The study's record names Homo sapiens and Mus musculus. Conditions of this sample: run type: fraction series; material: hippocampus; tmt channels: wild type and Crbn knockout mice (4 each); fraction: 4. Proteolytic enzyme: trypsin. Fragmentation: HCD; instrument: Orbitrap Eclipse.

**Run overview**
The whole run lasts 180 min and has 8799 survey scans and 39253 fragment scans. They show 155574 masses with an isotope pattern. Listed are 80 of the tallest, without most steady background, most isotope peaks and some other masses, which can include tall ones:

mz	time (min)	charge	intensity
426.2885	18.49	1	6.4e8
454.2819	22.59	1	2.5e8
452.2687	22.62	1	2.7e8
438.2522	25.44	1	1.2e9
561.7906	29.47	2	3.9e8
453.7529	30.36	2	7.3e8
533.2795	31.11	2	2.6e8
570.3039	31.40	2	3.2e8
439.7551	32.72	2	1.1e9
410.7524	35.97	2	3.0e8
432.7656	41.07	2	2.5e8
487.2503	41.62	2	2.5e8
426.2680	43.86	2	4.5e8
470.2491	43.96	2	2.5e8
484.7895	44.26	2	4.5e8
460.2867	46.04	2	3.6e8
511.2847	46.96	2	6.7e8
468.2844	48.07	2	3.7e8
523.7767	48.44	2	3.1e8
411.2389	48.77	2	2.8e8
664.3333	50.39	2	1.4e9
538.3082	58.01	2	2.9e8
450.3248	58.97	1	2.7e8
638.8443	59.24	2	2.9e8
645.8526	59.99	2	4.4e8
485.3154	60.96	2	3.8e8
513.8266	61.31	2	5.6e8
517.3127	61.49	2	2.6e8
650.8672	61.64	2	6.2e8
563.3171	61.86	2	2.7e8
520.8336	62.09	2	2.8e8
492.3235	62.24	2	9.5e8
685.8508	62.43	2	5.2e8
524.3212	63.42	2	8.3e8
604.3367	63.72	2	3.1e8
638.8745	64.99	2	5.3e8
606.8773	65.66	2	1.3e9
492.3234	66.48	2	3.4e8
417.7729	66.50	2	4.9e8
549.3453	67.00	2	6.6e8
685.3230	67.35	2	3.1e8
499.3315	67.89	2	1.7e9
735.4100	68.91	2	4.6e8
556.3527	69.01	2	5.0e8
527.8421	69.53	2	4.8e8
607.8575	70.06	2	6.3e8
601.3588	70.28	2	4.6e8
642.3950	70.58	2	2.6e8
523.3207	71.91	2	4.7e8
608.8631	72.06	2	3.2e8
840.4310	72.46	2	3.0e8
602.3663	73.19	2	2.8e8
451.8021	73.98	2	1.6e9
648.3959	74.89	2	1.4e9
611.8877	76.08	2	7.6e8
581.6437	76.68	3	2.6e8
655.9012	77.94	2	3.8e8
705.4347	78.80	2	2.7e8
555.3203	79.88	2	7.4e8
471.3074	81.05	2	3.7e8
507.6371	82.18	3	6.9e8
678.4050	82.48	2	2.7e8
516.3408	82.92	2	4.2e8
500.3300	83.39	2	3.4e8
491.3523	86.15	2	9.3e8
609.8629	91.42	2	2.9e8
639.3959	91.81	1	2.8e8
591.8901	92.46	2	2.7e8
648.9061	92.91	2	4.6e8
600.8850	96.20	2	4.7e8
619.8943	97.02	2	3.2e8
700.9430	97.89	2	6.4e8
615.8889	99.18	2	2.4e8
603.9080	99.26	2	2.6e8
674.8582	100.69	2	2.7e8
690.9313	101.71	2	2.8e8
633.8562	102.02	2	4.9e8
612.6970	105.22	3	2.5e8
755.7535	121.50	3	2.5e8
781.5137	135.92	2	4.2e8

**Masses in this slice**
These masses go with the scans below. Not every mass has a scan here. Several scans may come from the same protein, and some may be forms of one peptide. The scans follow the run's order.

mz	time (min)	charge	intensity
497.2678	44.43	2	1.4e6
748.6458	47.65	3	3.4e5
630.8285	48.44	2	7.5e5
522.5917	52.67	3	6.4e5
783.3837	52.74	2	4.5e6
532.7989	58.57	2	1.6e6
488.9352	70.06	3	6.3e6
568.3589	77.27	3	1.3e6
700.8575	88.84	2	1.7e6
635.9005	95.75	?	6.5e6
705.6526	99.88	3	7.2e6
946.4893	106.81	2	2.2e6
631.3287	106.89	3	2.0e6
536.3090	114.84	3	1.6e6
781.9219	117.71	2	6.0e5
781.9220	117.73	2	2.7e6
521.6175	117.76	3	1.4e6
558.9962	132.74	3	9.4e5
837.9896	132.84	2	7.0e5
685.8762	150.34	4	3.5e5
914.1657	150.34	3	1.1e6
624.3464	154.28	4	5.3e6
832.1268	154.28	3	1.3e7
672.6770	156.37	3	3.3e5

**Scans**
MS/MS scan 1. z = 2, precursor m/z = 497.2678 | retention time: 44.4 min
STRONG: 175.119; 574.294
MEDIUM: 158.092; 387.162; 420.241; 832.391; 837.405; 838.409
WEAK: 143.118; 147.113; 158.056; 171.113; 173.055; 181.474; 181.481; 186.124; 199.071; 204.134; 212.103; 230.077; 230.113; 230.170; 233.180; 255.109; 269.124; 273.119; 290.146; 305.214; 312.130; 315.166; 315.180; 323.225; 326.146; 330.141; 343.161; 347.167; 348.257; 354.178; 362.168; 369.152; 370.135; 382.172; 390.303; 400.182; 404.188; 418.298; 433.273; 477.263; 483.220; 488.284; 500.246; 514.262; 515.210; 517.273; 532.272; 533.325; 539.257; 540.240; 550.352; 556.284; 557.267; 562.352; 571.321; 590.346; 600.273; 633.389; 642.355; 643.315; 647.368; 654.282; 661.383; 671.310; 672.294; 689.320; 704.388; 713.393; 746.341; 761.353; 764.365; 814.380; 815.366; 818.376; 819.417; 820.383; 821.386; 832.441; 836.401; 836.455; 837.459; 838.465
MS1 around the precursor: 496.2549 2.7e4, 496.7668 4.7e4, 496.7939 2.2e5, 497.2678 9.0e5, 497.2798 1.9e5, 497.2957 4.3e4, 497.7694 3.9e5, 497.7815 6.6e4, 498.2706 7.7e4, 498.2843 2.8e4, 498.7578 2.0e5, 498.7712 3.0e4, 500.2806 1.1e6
Identified fragments: 574.29 = y6, 175.12 = y1, 420.24 = b1, 387.16 = y4-NH3, 158.09 = y1-NH3, 557.27 = y6-NH3, 477.26 = b2, 330.14 = y3-NH3, 273.12 = y2-NH3, 404.19 = y4, 590.35 = b3, 305.21 = whole tag, 562.35 = a3, 647.37 = b4, 230.08 = internal GGD, 819.42 = b6, 556.28 = y6-H2O, 343.16 = internal LGGD, 290.15 = y2, 347.17 = y3, 517.27 = y5, 171.11 = internal GL, 704.39 = b5, 500.25 = y5-NH3, 173.06 = internal GD, 143.12 = internal GL-CO
Putative peptide: [+304.2071]-DGLGGDR 99%

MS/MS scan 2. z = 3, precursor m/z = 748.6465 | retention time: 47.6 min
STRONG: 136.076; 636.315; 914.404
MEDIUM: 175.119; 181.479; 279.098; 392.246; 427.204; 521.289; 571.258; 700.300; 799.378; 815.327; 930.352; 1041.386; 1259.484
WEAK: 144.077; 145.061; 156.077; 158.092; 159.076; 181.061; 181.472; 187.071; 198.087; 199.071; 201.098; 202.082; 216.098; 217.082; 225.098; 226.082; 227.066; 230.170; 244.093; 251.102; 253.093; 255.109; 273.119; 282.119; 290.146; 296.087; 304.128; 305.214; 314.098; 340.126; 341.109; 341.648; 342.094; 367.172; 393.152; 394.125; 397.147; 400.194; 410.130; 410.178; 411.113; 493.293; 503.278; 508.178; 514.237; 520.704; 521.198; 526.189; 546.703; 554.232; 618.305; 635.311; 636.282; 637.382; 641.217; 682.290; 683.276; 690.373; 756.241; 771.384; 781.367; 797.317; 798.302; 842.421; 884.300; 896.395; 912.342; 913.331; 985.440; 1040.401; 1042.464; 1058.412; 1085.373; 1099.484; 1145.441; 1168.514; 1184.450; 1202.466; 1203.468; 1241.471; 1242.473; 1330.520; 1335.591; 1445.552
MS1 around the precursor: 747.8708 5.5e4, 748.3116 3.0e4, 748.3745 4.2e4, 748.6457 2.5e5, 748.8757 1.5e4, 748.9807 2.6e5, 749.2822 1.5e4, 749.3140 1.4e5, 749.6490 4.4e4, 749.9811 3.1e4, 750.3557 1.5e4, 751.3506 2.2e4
Identified fragments: 636.32 = b3, 914.40 = b5, 136.08 = immonium Y, 571.26 = y5, 700.30 = y6, 175.12 = y1, 930.35 = y8, 815.33 = y7, 521.29 = b2, 799.38 = b4, 392.25 = b1, 279.10 = internal DY, 1259.48 = y12, 1041.39 = y9-NH3, 427.20 = y3, 290.15 = y2, 682.29 = y6-H2O, 985.44 = b6, 1203.47 = y11 iso1, 618.31 = b3-H2O, 1058.41 = y9, 251.10 = internal DY-CO, 514.24 = y4, 1042.46 = b7, 305.21 = whole tag, 771.38 = a4, 1202.47 = y11, 521.20 = y9-NH3 2+, 1145.44 = y10, 410.18 = y3-NH3, 253.09 = internal HD, 341.65 = y6-H2O 2+, 225.10 = internal SH, 554.23 = y5-NH3, 1099.48 = b8, 1040.40 = y9-H2O, 896.40 = b5-H2O, 1330.52 = y13, 394.13 = internal DYD, 216.10 = internal SQ, 913.33 = y8-NH3, 273.12 = y2-NH3, 1184.45 = y11-H2O, 912.34 = y8-H2O, 493.29 = a2, 244.09 = internal QD, 1445.55 = y14, 282.12 = internal GSH, 198.09 = internal SQ-H2O, 781.37 = b4-H2O, 1242.47 = y12-H2O iso1, 159.08 = internal DA-CO, 145.06 = internal GS, 187.07 = internal DA, 683.28 = y6-NH3, 797.32 = y7-H2O, 798.30 = y7-NH3, 340.13 = internal SHD, 520.70 = y9-H2O 2+, 1241.47 = y12-H2O, 1168.51 = b9-H2O, 158.09 = y1-NH3, 503.28 = b2-H2O, 202.08 = internal GGS, 397.15 = internal GSHD
Putative peptide: [+304.2071]-SEDYDAGGSQDDEGSHDR 99%

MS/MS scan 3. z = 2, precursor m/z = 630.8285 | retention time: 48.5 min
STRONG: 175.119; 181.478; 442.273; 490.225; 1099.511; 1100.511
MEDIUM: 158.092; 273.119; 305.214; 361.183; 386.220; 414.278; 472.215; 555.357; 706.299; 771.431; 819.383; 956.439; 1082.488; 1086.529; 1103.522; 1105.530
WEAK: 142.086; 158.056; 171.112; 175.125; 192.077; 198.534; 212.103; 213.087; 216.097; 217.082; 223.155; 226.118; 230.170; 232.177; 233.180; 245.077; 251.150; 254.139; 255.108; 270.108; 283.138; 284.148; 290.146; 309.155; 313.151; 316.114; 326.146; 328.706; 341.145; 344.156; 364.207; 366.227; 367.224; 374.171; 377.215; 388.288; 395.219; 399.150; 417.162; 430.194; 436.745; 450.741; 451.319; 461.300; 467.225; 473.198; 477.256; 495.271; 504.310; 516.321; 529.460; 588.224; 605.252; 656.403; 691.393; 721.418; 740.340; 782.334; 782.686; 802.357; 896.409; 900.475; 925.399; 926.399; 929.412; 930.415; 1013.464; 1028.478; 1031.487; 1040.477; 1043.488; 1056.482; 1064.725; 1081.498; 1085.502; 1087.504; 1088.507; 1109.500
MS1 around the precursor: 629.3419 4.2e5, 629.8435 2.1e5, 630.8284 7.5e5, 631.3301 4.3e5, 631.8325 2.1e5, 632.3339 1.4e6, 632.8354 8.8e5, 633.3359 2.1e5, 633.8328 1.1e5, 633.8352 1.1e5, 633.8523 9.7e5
Identified fragments: 175.12 = y1, 490.23 = y4, 442.27 = b1, 361.18 = y3, 305.21 = whole tag, 414.28 = a1, 819.38 = y7, 386.22 = b4 2+, 555.36 = b2, 771.43 = b4, 706.30 = y6, 472.22 = y4-H2O, 273.12 = y2-NH3, 158.09 = y1-NH3, 1086.53 = b7, 900.48 = b5, 605.25 = y5, 245.08 = internal DE, 344.16 = y3-NH3, 473.20 = y4-NH3, 417.16 = internal TDEA, 588.22 = y5-NH3, 450.74 = b5 2+, 656.40 = b3, 217.08 = internal TD, 377.22 = b4-H2O 2+, 802.36 = y7-NH3, 477.26 = b6-H2O 2+, 290.15 = y2, 316.11 = internal DEA
Putative peptide: [+304.2071]-HITDEADR 99%

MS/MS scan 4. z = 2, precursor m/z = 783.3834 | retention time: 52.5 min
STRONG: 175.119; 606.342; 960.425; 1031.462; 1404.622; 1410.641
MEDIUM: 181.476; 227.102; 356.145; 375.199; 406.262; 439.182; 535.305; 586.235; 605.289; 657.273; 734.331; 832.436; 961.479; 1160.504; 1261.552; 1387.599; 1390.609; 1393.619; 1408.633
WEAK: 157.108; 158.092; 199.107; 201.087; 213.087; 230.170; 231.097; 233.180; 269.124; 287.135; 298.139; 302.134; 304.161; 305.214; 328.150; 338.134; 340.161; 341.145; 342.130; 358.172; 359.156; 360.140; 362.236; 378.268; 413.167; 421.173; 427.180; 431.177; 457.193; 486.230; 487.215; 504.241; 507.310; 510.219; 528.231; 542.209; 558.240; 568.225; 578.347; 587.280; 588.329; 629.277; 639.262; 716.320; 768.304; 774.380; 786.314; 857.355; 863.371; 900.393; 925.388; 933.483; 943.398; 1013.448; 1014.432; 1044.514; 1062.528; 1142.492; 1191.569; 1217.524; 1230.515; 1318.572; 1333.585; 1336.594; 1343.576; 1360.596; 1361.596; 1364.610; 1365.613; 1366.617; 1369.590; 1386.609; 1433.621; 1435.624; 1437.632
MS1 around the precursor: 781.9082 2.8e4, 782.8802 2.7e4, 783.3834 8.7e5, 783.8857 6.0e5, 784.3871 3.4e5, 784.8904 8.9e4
Identified fragments: 1031.46 = y9, 606.34 = b3, 175.12 = y1, 960.43 = y8, 605.29 = y5, 375.20 = y3, 535.31 = b2, 734.33 = y6, 356.15 = internal PEE, 227.10 = internal PE, 832.44 = b5, 1160.50 = y10, 406.26 = b1, 961.48 = b6, 657.27 = internal PEETEA, 586.24 = internal PEETE, 158.09 = y1-NH3, 457.19 = internal PEET, 578.35 = a3, 943.40 = y8-NH3, 305.21 = whole tag, 358.17 = y3-NH3, 231.10 = internal ET, 201.09 = internal EA, 504.24 = y4, 1191.57 = b8, 287.14 = y2-NH3, 716.32 = y6-H2O, 507.31 = a2, 302.13 = internal TEA, 587.28 = y5-H2O, 199.11 = internal PE-CO, 304.16 = y2, 1142.49 = y10-H2O, 1044.51 = b7-H2O, 431.18 = internal ETEA, 933.48 = a6, 378.27 = a1, 360.14 = internal EET, 213.09 = internal ET-H2O, 1014.43 = y9-NH3, 774.38 = prec-H2O 2+, 1013.45 = y9-H2O, 338.13 = internal PEE-H2O, 298.14 = internal EAP, 342.13 = internal EET-H2O, 1062.53 = b7, 487.22 = y4-NH3, 486.23 = y4-H2O, 863.37 = y7, 427.18 = internal EAPE, 157.11 = y1-H2O, 588.33 = b3-H2O, 359.16 = y6-NH3 2+
Putative peptide: [+304.2071]-TEAPEETEAER 99%

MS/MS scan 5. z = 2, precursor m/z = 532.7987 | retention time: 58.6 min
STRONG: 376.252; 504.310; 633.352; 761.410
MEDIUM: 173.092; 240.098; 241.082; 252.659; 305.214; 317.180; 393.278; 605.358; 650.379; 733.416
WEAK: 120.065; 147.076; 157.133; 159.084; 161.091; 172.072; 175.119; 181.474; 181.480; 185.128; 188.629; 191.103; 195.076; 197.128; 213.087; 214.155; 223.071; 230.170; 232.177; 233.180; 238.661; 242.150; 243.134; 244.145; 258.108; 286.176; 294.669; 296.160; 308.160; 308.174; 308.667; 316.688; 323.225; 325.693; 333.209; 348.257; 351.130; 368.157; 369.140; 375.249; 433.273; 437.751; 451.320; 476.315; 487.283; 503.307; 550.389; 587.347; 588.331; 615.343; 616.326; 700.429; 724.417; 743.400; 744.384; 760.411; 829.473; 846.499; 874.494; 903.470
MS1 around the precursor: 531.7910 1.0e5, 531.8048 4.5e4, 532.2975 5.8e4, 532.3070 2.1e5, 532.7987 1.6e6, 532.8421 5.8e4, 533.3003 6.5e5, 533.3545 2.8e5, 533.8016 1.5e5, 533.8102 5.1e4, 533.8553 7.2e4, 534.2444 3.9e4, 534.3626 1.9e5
Identified fragments: 504.31 = b2, 376.25 = b1, 633.35 = b3, 761.41 = b4, 173.09 = y2-H2O, 733.42 = a4, 240.10 = internal QE-H2O, 605.36 = a3, 305.21 = whole tag, 348.26 = a1, 120.07 = y1, 286.18 = y3-H2O, 476.32 = a2, 191.10 = y2, 258.11 = internal QE, 616.33 = b3-NH3, 157.13 = internal LA-CO, 185.13 = internal LA, 874.49 = b5, 744.38 = b4-NH3, 846.50 = a5, 214.16 = internal QL-CO, 487.28 = b2-NH3, 615.34 = b3-H2O, 743.40 = b4-H2O, 242.15 = internal QL
Putative peptide: [+304.2071]-AQEQLAT 99%

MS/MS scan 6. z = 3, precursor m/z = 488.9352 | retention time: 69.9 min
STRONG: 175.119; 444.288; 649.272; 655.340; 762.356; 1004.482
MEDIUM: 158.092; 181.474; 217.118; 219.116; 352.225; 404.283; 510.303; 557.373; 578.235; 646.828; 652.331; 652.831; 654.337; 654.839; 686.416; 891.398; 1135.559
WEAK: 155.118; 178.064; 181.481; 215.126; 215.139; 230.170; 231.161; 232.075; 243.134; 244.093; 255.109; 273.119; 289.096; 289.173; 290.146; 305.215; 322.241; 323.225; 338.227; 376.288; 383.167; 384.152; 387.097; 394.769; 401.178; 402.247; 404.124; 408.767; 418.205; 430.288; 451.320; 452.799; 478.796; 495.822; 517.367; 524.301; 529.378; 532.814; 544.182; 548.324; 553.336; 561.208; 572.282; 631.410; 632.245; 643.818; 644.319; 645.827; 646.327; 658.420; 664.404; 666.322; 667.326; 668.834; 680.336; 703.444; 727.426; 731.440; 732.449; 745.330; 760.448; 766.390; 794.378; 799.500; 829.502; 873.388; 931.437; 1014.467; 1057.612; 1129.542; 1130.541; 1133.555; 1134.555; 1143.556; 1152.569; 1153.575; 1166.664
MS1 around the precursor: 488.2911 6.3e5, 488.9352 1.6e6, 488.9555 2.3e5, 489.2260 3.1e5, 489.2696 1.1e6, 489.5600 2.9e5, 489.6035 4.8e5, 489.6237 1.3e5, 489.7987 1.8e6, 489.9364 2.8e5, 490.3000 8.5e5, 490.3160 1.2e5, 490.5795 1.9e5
Identified fragments: 175.12 = y1, 1004.48 = y8, 649.27 = y5, 762.36 = y6, 444.29 = b5 2+, 891.40 = y7, 686.42 = b3-NH3, 578.24 = y4, 557.37 = b2-NH3, 158.09 = y1-NH3, 352.23 = b3 2+, 873.39 = y7-H2O, 418.21 = y3, 305.22 = whole tag, 289.10 = internal C[+57.0215]Q, 231.16 = b1 2+, 561.21 = y4-NH3, 401.18 = y3-NH3, 404.12 = internal C[+57.0215]QD, 243.13 = internal LE, 408.77 = b4 2+, 524.30 = b6 2+, 232.08 = internal AC[+57.0215], 273.12 = y2-NH3, 290.15 = y2, 632.25 = y5-NH3, 215.14 = internal LE-CO, 799.50 = b4-NH3, 703.44 = b3, 244.09 = internal QD, 745.33 = y6-NH3
Putative peptide: [+304.2071]-RLELAC[+57.0215]QDR 99%

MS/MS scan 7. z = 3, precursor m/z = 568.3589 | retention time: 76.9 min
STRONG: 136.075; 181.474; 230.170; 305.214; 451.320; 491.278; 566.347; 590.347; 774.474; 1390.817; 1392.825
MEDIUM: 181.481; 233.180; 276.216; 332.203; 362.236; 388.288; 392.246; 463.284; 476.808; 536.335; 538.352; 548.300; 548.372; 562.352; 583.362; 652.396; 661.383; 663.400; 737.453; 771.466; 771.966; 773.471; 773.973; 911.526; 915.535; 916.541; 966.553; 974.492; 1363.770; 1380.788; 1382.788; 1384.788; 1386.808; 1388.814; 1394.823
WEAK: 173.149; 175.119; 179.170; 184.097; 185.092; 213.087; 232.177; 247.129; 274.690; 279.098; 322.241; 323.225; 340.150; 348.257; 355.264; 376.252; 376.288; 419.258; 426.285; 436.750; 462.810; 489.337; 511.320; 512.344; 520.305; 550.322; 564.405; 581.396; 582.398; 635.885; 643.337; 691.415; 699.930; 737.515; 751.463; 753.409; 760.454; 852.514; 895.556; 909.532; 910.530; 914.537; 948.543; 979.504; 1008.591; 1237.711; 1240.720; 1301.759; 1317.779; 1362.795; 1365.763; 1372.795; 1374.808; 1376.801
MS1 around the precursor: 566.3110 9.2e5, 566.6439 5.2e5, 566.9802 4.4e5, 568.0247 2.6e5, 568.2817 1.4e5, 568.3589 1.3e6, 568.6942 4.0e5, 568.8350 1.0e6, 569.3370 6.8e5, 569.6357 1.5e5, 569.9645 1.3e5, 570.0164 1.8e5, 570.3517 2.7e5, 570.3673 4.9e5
Identified fragments: 451.32 = y1, 305.21 = whole tag, 652.40 = y3, 966.55 = y7, 538.35 = y2, 562.35 = prec-H2O 3+, 476.81 = b4 2+, 583.36 = b6 2+, 751.46 = y4, 910.53 = y6 iso1, 909.53 = y6, 426.29 = b3 2+, 737.52 = b1, 852.51 = y5, 948.54 = y7-H2O
Putative peptide: [+304.2071]-K[+304.2071]GGTVNSK[+304.2071] 99%

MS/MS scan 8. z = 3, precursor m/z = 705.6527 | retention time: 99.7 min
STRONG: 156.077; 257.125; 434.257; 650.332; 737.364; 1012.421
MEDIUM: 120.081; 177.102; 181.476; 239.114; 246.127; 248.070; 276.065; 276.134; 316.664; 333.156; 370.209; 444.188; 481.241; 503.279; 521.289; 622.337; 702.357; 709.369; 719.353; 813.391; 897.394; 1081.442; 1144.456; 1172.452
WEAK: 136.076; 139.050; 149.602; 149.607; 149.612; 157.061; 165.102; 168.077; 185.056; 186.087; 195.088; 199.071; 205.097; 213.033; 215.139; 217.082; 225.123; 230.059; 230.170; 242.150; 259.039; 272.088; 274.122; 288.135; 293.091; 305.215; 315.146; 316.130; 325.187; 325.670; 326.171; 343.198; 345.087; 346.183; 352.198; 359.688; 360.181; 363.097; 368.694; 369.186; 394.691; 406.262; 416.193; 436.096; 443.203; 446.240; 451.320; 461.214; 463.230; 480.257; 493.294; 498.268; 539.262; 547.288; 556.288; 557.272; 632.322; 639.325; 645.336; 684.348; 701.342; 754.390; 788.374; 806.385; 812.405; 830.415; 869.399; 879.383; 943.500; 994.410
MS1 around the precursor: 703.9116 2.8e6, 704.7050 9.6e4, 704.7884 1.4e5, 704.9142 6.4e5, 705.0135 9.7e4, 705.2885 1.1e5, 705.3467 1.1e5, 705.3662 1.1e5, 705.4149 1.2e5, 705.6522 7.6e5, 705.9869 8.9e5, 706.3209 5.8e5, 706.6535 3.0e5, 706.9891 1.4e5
Identified fragments: none
Putative peptide: unidentified

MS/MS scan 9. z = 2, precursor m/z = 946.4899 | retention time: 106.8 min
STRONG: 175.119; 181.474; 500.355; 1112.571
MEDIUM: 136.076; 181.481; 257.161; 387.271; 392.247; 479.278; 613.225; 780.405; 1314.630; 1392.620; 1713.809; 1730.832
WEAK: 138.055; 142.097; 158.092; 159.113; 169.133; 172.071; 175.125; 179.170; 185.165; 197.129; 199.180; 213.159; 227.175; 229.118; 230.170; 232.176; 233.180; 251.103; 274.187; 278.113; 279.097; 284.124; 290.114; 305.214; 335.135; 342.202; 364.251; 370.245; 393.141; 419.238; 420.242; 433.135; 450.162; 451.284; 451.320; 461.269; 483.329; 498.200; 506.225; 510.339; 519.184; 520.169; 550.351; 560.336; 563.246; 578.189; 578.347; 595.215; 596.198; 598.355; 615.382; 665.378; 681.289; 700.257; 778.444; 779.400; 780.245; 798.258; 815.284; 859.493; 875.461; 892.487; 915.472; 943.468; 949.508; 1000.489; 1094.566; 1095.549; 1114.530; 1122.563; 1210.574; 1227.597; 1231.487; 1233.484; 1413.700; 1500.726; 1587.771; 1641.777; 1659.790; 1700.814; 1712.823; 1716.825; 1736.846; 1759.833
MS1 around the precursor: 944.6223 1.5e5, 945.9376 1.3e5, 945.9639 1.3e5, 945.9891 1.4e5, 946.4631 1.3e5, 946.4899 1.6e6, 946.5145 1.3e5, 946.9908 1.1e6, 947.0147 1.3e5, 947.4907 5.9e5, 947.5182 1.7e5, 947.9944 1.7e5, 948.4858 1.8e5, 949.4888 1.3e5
Identified fragments: 500.36 = y4, 1112.57 = y9, 175.12 = y1, 780.41 = b5, 257.16 = y2-NH3, 136.08 = immonium Y, 392.25 = b1, 1392.62 = b10, 1314.63 = y11, 479.28 = b2, 387.27 = y3, 578.35 = b3, 1500.73 = y13, 274.19 = y2, 875.46 = y7-NH3, 943.47 = b6, 227.18 = internal II, 1000.49 = b7, 305.21 = whole tag, 450.16 = internal DYGN, 158.09 = y1-NH3, 550.35 = a3, 1114.53 = b8, 598.36 = y5-NH3, 949.51 = y8, 615.38 = y5, 1227.60 = y10, 335.14 = internal YGN, 278.11 = internal NY, 393.14 = internal NYD, 778.44 = y6, 665.38 = b4, 199.18 = internal II-CO, 560.34 = b3-H2O, 483.33 = y4-NH3, 1413.70 = y12, 892.49 = y7, 364.25 = a1, 1210.57 = y10-NH3, 185.17 = internal IV-CO, 172.07 = internal GN, 229.12 = internal DI, 279.10 = internal DY, 370.25 = y3-NH3, 506.23 = internal NYDI, 451.28 = a2, 213.16 = internal IV, 915.47 = a6, 251.10 = internal DY-CO, 498.20 = internal YGNY, 1095.55 = y9-NH3, 342.20 = internal DII, 461.27 = b2-H2O, 1094.57 = y9-H2O
Putative peptide: [+304.2071]-SSVSDYGNYDIIVR 99%

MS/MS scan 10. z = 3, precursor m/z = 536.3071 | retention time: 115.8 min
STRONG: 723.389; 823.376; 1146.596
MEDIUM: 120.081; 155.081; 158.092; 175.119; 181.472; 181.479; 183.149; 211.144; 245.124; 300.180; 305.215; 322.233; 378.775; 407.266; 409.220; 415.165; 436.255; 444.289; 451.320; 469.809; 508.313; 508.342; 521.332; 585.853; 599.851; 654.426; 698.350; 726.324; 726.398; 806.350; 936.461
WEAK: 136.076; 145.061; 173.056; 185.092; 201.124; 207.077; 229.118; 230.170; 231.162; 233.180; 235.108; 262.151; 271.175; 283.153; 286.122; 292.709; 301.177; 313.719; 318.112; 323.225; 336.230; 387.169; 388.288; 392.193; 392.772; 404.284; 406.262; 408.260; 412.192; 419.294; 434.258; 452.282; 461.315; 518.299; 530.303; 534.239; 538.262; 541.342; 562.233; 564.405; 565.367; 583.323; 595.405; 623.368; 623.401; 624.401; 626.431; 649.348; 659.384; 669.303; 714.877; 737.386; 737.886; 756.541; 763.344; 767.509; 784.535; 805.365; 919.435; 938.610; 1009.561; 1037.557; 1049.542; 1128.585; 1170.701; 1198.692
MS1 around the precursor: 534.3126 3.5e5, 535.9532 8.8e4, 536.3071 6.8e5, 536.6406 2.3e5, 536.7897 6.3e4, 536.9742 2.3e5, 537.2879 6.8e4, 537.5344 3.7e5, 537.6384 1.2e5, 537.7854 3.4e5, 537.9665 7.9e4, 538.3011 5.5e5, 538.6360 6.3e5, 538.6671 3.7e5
Identified fragments: 823.38 = y7, 1146.60 = y10, 120.08 = immonium F, 175.12 = y1, 599.85 = b8 2+, 726.32 = y6, 305.22 = whole tag, 409.22 = y3, 183.15 = internal PI-CO, 654.43 = b3-NH3, 806.35 = y7-NH3, 415.17 = internal PGME, 936.46 = y8, 211.14 = internal PI, 245.12 = y2-NH3, 469.81 = b6 2+, 155.08 = internal PG, 158.09 = y1-NH3, 805.37 = y7-H2O, 231.16 = b1 2+, 271.18 = b2-NH3 2+, 412.19 = y7 2+, 562.23 = internal PGMEF, 286.12 = internal PGM, 756.54 = a4, 1128.59 = y10-H2O, 336.23 = b3 2+, 767.51 = b4-NH3, 392.19 = y3-NH3, 669.30 = y5, 1049.54 = y9, 538.26 = y4, 235.11 = internal FS, 541.34 = b2-NH3, 392.77 = b4 2+, 784.54 = b4, 1170.70 = a8, 530.30 = prec-H2O 3+, 938.61 = b6, 919.44 = y8-NH3, 262.15 = y2, 1198.69 = b8, 318.11 = internal GME, 461.32 = b1
Putative peptide: [+304.2071]-RPIIPGMEFSR 99%

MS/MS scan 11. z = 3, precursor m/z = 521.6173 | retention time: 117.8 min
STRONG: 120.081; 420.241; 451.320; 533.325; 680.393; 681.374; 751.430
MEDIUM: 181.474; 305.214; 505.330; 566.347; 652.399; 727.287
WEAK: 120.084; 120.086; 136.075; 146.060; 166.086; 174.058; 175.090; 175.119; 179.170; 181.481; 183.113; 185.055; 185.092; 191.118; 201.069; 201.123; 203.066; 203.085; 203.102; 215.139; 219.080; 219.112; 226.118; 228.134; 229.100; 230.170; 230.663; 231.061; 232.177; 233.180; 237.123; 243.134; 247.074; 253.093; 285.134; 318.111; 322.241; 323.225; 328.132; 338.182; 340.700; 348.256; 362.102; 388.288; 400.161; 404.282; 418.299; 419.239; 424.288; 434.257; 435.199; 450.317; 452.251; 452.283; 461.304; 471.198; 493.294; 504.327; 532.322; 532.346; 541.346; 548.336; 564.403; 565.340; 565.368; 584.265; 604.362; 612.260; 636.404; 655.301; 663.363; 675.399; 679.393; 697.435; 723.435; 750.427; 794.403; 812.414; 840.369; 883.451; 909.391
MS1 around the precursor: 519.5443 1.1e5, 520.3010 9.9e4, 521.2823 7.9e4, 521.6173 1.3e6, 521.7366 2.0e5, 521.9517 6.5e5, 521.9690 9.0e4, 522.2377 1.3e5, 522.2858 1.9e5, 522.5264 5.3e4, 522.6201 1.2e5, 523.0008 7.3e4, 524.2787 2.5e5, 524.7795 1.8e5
Identified fragments: 533.33 = b2, 420.24 = b1, 680.39 = b3, 120.08 = immonium F, 751.43 = b4, 451.32 = y1, 681.37 = y3, 566.35 = y2, 652.40 = a3, 305.21 = whole tag, 505.33 = a2, 723.44 = a4, 175.09 = internal AM-CO, 812.41 = y4, 247.07 = internal MD, 663.36 = y3-H2O, 203.09 = internal AM, 219.08 = internal MD-CO, 883.45 = y5, 203.07 = internal DD-CO, 191.12 = internal FA-CO, 318.11 = internal AMD, 548.34 = y2-H2O, 794.40 = y4-H2O, 362.10 = internal MDD, 219.11 = internal FA, 231.06 = internal DD
Putative peptide: [+304.2071]-DIFAMDDK[+304.2071] 99%

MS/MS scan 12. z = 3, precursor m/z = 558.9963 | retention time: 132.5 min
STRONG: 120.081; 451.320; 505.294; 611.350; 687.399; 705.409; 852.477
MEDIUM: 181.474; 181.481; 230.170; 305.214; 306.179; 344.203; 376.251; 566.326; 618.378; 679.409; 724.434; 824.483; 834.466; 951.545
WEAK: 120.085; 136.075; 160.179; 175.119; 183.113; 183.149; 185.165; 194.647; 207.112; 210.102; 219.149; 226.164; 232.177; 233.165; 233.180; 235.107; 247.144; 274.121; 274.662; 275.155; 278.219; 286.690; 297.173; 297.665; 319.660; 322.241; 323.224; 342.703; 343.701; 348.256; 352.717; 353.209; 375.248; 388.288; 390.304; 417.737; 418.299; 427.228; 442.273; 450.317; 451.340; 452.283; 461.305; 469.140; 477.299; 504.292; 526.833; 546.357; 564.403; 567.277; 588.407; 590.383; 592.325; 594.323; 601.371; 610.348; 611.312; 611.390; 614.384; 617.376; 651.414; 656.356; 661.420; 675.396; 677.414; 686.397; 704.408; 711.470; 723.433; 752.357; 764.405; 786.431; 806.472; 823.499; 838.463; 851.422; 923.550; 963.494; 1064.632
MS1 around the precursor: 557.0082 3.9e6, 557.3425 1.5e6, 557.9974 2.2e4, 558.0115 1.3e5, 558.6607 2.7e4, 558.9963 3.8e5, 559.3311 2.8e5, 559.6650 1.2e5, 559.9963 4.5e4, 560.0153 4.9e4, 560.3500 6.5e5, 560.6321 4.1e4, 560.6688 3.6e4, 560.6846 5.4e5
Identified fragments: 687.40 = b4-H2O, 705.41 = b4, 451.32 = y1, 611.35 = y2, 120.08 = immonium F, 852.48 = b5, 505.29 = b2, 618.38 = b3, 724.43 = y3, 834.47 = b5-H2O, 376.25 = b1, 824.48 = a5, 305.21 = whole tag, 951.55 = b6, 306.18 = y2 2+, 477.30 = a2, 806.47 = y4-NH3, 353.21 = y6 3+, 677.41 = a4, 590.38 = a3, 923.55 = a6, 207.11 = internal SF-CO, 235.11 = internal SF, 348.26 = a1, 219.15 = internal FV-CO, 297.67 = y2-NH3 2+, 226.16 = y1 2+, 274.12 = internal LC[+57.0215], 594.32 = y2-NH3, 823.50 = y4, 247.14 = internal FV, 1064.63 = b7
Putative peptide: [+304.2071]-AEISFVLC[+57.0215]K[+304.2071] 99%

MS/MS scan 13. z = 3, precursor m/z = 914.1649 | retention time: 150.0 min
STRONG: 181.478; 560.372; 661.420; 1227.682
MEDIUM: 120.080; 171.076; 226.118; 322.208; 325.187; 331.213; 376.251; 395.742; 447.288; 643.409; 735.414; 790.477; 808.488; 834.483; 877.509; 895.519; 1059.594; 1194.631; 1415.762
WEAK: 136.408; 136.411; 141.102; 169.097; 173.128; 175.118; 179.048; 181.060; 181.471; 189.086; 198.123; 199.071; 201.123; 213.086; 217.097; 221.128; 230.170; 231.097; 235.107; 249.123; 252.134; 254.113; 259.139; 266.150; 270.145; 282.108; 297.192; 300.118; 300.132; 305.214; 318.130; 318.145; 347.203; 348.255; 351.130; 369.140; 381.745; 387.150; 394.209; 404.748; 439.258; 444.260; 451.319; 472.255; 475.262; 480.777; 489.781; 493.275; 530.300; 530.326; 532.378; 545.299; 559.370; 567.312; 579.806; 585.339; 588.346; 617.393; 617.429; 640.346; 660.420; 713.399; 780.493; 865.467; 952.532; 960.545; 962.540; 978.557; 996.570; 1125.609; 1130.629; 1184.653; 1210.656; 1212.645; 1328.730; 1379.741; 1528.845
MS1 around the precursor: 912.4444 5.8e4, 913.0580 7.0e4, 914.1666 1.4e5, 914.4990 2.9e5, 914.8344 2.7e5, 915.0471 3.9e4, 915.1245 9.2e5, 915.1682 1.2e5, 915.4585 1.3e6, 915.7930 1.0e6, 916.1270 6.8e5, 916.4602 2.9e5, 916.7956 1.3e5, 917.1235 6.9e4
Identified fragments: 1227.68 = y11, 661.42 = b4, 560.37 = b3, 120.08 = immonium F, 447.29 = b2, 1059.59 = y9, 643.41 = b4-H2O, 808.49 = b5, 226.12 = internal PQ, 1415.76 = y13, 895.52 = b6, 325.19 = internal PQV, 376.25 = b1, 735.41 = y6, 834.48 = y7, 877.51 = b6-H2O, 1194.63 = b9-H2O, 790.48 = b5-H2O, 171.08 = internal ST-H2O, 300.12 = internal STE-H2O, 1130.63 = y10, 1328.73 = y12, 472.26 = internal PQVF, 175.12 = y1, 588.35 = y5, 978.56 = b7-H2O, 475.26 = y4, 780.49 = a5, 962.54 = y8, 713.40 = internal PQVFLQ, 532.38 = a3, 305.21 = whole tag, 1212.65 = b9, 231.10 = internal TE, 270.15 = internal TPA, 347.20 = y3, 173.13 = internal SL-CO, 530.30 = y9 2+, 493.28 = internal PAPQV, 1210.66 = y11-NH3, 318.13 = internal STE, 189.09 = internal ST, 141.10 = internal PA-CO, 1125.61 = b8, 198.12 = internal PQ-CO, 259.14 = y2-NH3, 394.21 = internal PAPQ, 221.13 = internal TF-CO, 1528.85 = y14, 996.57 = b7, 201.12 = internal SL, 217.10 = internal FS-H2O, 348.26 = a1, 252.13 = internal TPA-H2O, 266.15 = internal PAP, 640.35 = internal PAPQVF, 169.10 = internal PA, 213.09 = internal TE-H2O, 585.34 = internal PQVFL, 249.12 = internal TF, 235.11 = internal FS, 1184.65 = a9
Putative peptide: [+304.2071]-AAITFSTESLSTPAPQVFLQATR 99%

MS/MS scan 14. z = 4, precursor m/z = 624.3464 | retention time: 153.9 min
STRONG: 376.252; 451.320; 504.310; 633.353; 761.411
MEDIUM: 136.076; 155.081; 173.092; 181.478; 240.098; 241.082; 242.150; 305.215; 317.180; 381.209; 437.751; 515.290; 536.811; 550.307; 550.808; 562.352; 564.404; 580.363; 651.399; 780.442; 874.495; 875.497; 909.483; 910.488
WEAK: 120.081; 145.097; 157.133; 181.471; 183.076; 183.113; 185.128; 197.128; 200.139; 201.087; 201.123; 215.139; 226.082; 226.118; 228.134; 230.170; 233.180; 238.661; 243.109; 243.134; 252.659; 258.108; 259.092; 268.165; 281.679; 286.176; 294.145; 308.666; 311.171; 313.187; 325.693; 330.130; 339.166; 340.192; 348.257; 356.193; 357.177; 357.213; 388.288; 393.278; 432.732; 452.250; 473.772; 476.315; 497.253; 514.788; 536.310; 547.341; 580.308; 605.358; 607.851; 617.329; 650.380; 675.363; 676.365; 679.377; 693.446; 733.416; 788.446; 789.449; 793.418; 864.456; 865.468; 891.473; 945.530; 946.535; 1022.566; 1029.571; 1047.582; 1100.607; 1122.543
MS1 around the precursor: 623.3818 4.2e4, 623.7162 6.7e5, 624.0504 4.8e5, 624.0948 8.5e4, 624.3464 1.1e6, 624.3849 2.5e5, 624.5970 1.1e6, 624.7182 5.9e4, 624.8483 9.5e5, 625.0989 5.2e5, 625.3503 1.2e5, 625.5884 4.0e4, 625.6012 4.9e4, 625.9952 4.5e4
Relative to scan 5, this peptide measures about 1429.77 Da heavier. Shared peaks include scan 5's b1, b2, b3, b4 and b5.
Identified fragments: 451.32 = y1, 761.41 = b4, 504.31 = b2, 376.25 = b1, 633.35 = b3, 580.36 = y2, 651.40 = y3, 305.22 = whole tag, 241.08 = internal EE-H2O, 780.44 = y4, 173.09 = internal AT, 242.15 = internal QL, 910.49 = y5 iso1, 562.35 = y2-H2O, 155.08 = internal AT-H2O, 874.50 = b5, 909.48 = y5, 240.10 = internal QE-H2O, 258.11 = internal QE, 243.11 = internal QN, 356.19 = internal LQN, 201.09 = internal EA, 268.17 = internal LAT-H2O, 281.68 = y2-H2O 2+, 945.53 = b6, 228.13 = internal NL, 733.42 = a4, 157.13 = internal LA-CO, 348.26 = a1, 259.09 = internal EE, 605.36 = a3, 339.17 = internal NLE-H2O, 200.14 = internal NL-CO, 476.32 = a2, 891.47 = y5-H2O, 243.13 = internal LE, 185.13 = internal LA, 286.18 = internal LAT, 357.21 = internal LATA, 215.14 = internal LE-CO, 357.18 = internal NLE, 145.10 = internal AT-CO, 330.13 = internal EEA, 183.08 = internal EA-H2O, 313.19 = internal QLA, 1022.57 = y6
Putative peptide: [+304.2071]-AQEQLATALQNLEEAEK[+304.2071] 99%
Probably co-isolated: [+304.2071]-M[+15.9949]QVNAEEVVVGDLVEIK[+304.2071]/4 at m/z 624.85, with 564.40 = y2, 580.31 = b2, 679.38 = b3, 693.45 = y3, 793.42 = b4, 864.46 = b5, 1122.54 = b7

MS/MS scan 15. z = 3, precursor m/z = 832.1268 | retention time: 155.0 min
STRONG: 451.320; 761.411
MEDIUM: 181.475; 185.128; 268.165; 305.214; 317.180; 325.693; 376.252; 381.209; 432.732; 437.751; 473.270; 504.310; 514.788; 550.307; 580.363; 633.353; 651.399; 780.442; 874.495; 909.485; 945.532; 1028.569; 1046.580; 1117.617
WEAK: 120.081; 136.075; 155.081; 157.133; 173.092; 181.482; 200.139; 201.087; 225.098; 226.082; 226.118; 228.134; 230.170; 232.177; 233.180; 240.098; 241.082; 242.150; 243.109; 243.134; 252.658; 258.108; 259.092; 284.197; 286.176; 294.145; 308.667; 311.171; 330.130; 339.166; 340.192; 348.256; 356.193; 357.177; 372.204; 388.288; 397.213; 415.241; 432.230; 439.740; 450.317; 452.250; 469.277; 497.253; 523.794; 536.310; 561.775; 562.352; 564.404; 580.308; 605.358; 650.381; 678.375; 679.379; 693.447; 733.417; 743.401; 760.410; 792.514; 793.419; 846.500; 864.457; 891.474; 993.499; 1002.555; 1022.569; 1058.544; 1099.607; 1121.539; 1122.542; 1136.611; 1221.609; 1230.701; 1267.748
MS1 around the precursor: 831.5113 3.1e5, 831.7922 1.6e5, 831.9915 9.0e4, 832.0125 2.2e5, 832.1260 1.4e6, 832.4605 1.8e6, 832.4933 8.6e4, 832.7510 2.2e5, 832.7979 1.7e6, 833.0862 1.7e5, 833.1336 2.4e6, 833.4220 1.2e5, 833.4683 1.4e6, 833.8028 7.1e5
The same neutral mass as scan 14, at another charge. Shared peaks include that scan's b5, b6, y1, y2, y3, y4, y5 and y6.
Identified fragments: 761.41 = b4, 451.32 = y1, 504.31 = b2, 874.50 = b5, 633.35 = b3, 945.53 = b6, 651.40 = y3, 580.36 = y2, 376.25 = b1, 909.49 = y5, 780.44 = y4, 1046.58 = b7, 305.21 = whole tag, 185.13 = internal LA, 268.17 = internal LAT-H2O, 1028.57 = b7-H2O, 1117.62 = b8, 1099.61 = b8-H2O, 242.15 = internal QL, 243.11 = internal QN, 241.08 = internal EE-H2O, 1230.70 = b9, 846.50 = a5, 733.42 = a4, 258.11 = internal QE, 259.09 = internal EE, 173.09 = internal AT, 562.35 = y2-H2O, 339.17 = internal NLE-H2O, 157.13 = internal LA-CO, 1022.57 = y6, 356.19 = internal LQN, 891.47 = y5-H2O, 240.10 = internal QE-H2O, 228.13 = internal NL, 200.14 = internal NL-CO, 155.08 = internal AT-H2O, 605.36 = a3, 243.13 = internal LE, 286.18 = internal LAT, 1136.61 = y7, 357.18 = internal NLE, 743.40 = b4-H2O, 348.26 = a1, 330.13 = internal EEA, 201.09 = internal EA, 469.28 = internal LQNL
Putative peptide: [+304.2071]-AQEQLATALQNLEEAEK[+304.2071] 99%

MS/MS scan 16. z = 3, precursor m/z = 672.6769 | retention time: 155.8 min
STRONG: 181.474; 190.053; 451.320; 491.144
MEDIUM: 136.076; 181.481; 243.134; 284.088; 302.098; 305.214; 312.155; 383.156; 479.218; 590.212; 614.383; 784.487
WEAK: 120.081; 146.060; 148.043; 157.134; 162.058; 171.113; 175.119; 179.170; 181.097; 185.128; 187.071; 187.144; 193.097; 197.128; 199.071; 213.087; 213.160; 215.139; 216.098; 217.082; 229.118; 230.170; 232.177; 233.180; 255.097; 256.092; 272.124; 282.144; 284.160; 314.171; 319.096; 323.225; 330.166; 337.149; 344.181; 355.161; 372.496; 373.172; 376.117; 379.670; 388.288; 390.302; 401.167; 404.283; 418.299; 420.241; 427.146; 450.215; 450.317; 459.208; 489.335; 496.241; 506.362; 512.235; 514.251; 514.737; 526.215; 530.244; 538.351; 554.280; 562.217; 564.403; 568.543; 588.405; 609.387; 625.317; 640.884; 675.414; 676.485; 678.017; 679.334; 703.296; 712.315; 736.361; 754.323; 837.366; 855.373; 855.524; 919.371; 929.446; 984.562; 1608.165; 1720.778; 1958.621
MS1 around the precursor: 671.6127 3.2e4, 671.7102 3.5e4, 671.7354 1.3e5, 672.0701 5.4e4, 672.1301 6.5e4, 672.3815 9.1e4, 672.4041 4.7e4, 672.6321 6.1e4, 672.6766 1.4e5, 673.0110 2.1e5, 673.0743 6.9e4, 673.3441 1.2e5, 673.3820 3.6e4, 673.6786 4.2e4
Identified fragments: 190.05 = b1, 451.32 = y1, 491.14 = b4, 302.10 = internal EGD, 614.38 = y2, 136.08 = immonium Y, 590.21 = b5, 284.09 = internal EGD-H2O, 784.49 = y4, 305.21 = whole tag, 312.16 = internal LDT-H2O, 330.17 = internal LDT, 855.52 = y5, 162.06 = a1, 401.17 = internal EGDV, 255.10 = b2-CH4SO, 562.22 = a5, 427.15 = b4-CH4SO, 919.37 = b8, 319.10 = b2, 703.30 = b6, 754.32 = b7-CH4SO, 526.22 = b5-CH4SO, 344.18 = internal TLE, 314.17 = internal LEA, 376.12 = b3, 984.56 = y6, 855.37 = b8-CH4SO, 272.12 = internal GDV, 459.21 = internal DTLE
Putative peptide: [+42.0106]-M[+15.9949]EGDVLDTLEALGYK[+304.2071] 99%

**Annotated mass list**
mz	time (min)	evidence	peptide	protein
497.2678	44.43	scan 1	[+304.2071]-DGLGGDR	Gpr158
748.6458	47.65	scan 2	[+304.2071]-SEDYDAGGSQDDEGSHDR	Btbd8
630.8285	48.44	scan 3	[+304.2071]-HITDEADR	Tpm4
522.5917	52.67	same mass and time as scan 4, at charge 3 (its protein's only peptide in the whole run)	[+304.2071]-TEAPEETEAER	Bcl2l1 (rests on one peptide)
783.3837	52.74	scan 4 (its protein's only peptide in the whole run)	[+304.2071]-TEAPEETEAER	Bcl2l1 (rests on one peptide)
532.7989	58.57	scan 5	[+304.2071]-AQEQLAT	Tpm4 (or a close relative)
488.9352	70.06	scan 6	[+304.2071]-RLELAC[+57.0215]QDR	Btbd8
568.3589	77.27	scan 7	[+304.2071]-K[+304.2071]GGTVNSK[+304.2071]	Btbd8
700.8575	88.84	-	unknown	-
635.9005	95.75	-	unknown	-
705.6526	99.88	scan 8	unknown	-
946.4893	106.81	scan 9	[+304.2071]-SSVSDYGNYDIIVR	S1pr1
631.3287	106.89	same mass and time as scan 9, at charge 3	[+304.2071]-SSVSDYGNYDIIVR	S1pr1
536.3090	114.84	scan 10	[+304.2071]-RPIIPGMEFSR	S1pr1
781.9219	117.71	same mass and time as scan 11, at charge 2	[+304.2071]-DIFAMDDK[+304.2071]	Suclg2
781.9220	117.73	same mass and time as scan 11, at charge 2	[+304.2071]-DIFAMDDK[+304.2071]	Suclg2
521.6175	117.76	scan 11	[+304.2071]-DIFAMDDK[+304.2071]	Suclg2
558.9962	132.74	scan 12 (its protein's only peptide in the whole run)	[+304.2071]-AEISFVLC[+57.0215]K[+304.2071]	Eif1ad (rests on one peptide)
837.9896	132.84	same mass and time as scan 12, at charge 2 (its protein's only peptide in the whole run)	[+304.2071]-AEISFVLC[+57.0215]K[+304.2071]	Eif1ad (rests on one peptide)
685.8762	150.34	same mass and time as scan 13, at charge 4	[+304.2071]-AAITFSTESLSTPAPQVFLQATR	Gpr158
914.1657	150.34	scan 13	[+304.2071]-AAITFSTESLSTPAPQVFLQATR	Gpr158
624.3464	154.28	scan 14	[+304.2071]-AQEQLATALQNLEEAEK[+304.2071]	Tpm4
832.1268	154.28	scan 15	[+304.2071]-AQEQLATALQNLEEAEK[+304.2071]	Tpm4
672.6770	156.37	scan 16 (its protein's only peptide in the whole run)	[+42.0106]-M[+15.9949]EGDVLDTLEALGYK[+304.2071]	Fam98b (rests on one peptide)

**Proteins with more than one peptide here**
- Scans 1 and 13: 2 peptides of Metabotropic glycine receptor (Gpr158, Q8C419). These scans cover residues 174-196 and 254-260 of its 1200 residues.
- Scans 2, 6 and 7: 3 peptides of BTB/POZ domain-containing protein 8 (Btbd8, D3YUB6). These scans cover residues 912-919, 1002-1010 and 1226-1243 of its 1751 residues.
- Scans 3, 5, 14 and 15: 3 peptides of Tropomyosin alpha-4 chain (Tpm4, Q6IRU2). These scans cover residues 66-82 and 117-124 of its 248 residues. 1 of the peptides could also come from a close relative.
- Scans 9 and 10: 2 peptides of Sphingosine 1-phosphate receptor 1 (S1pr1, O08530). These scans cover residues 14-27 and 342-352 of its 382 residues.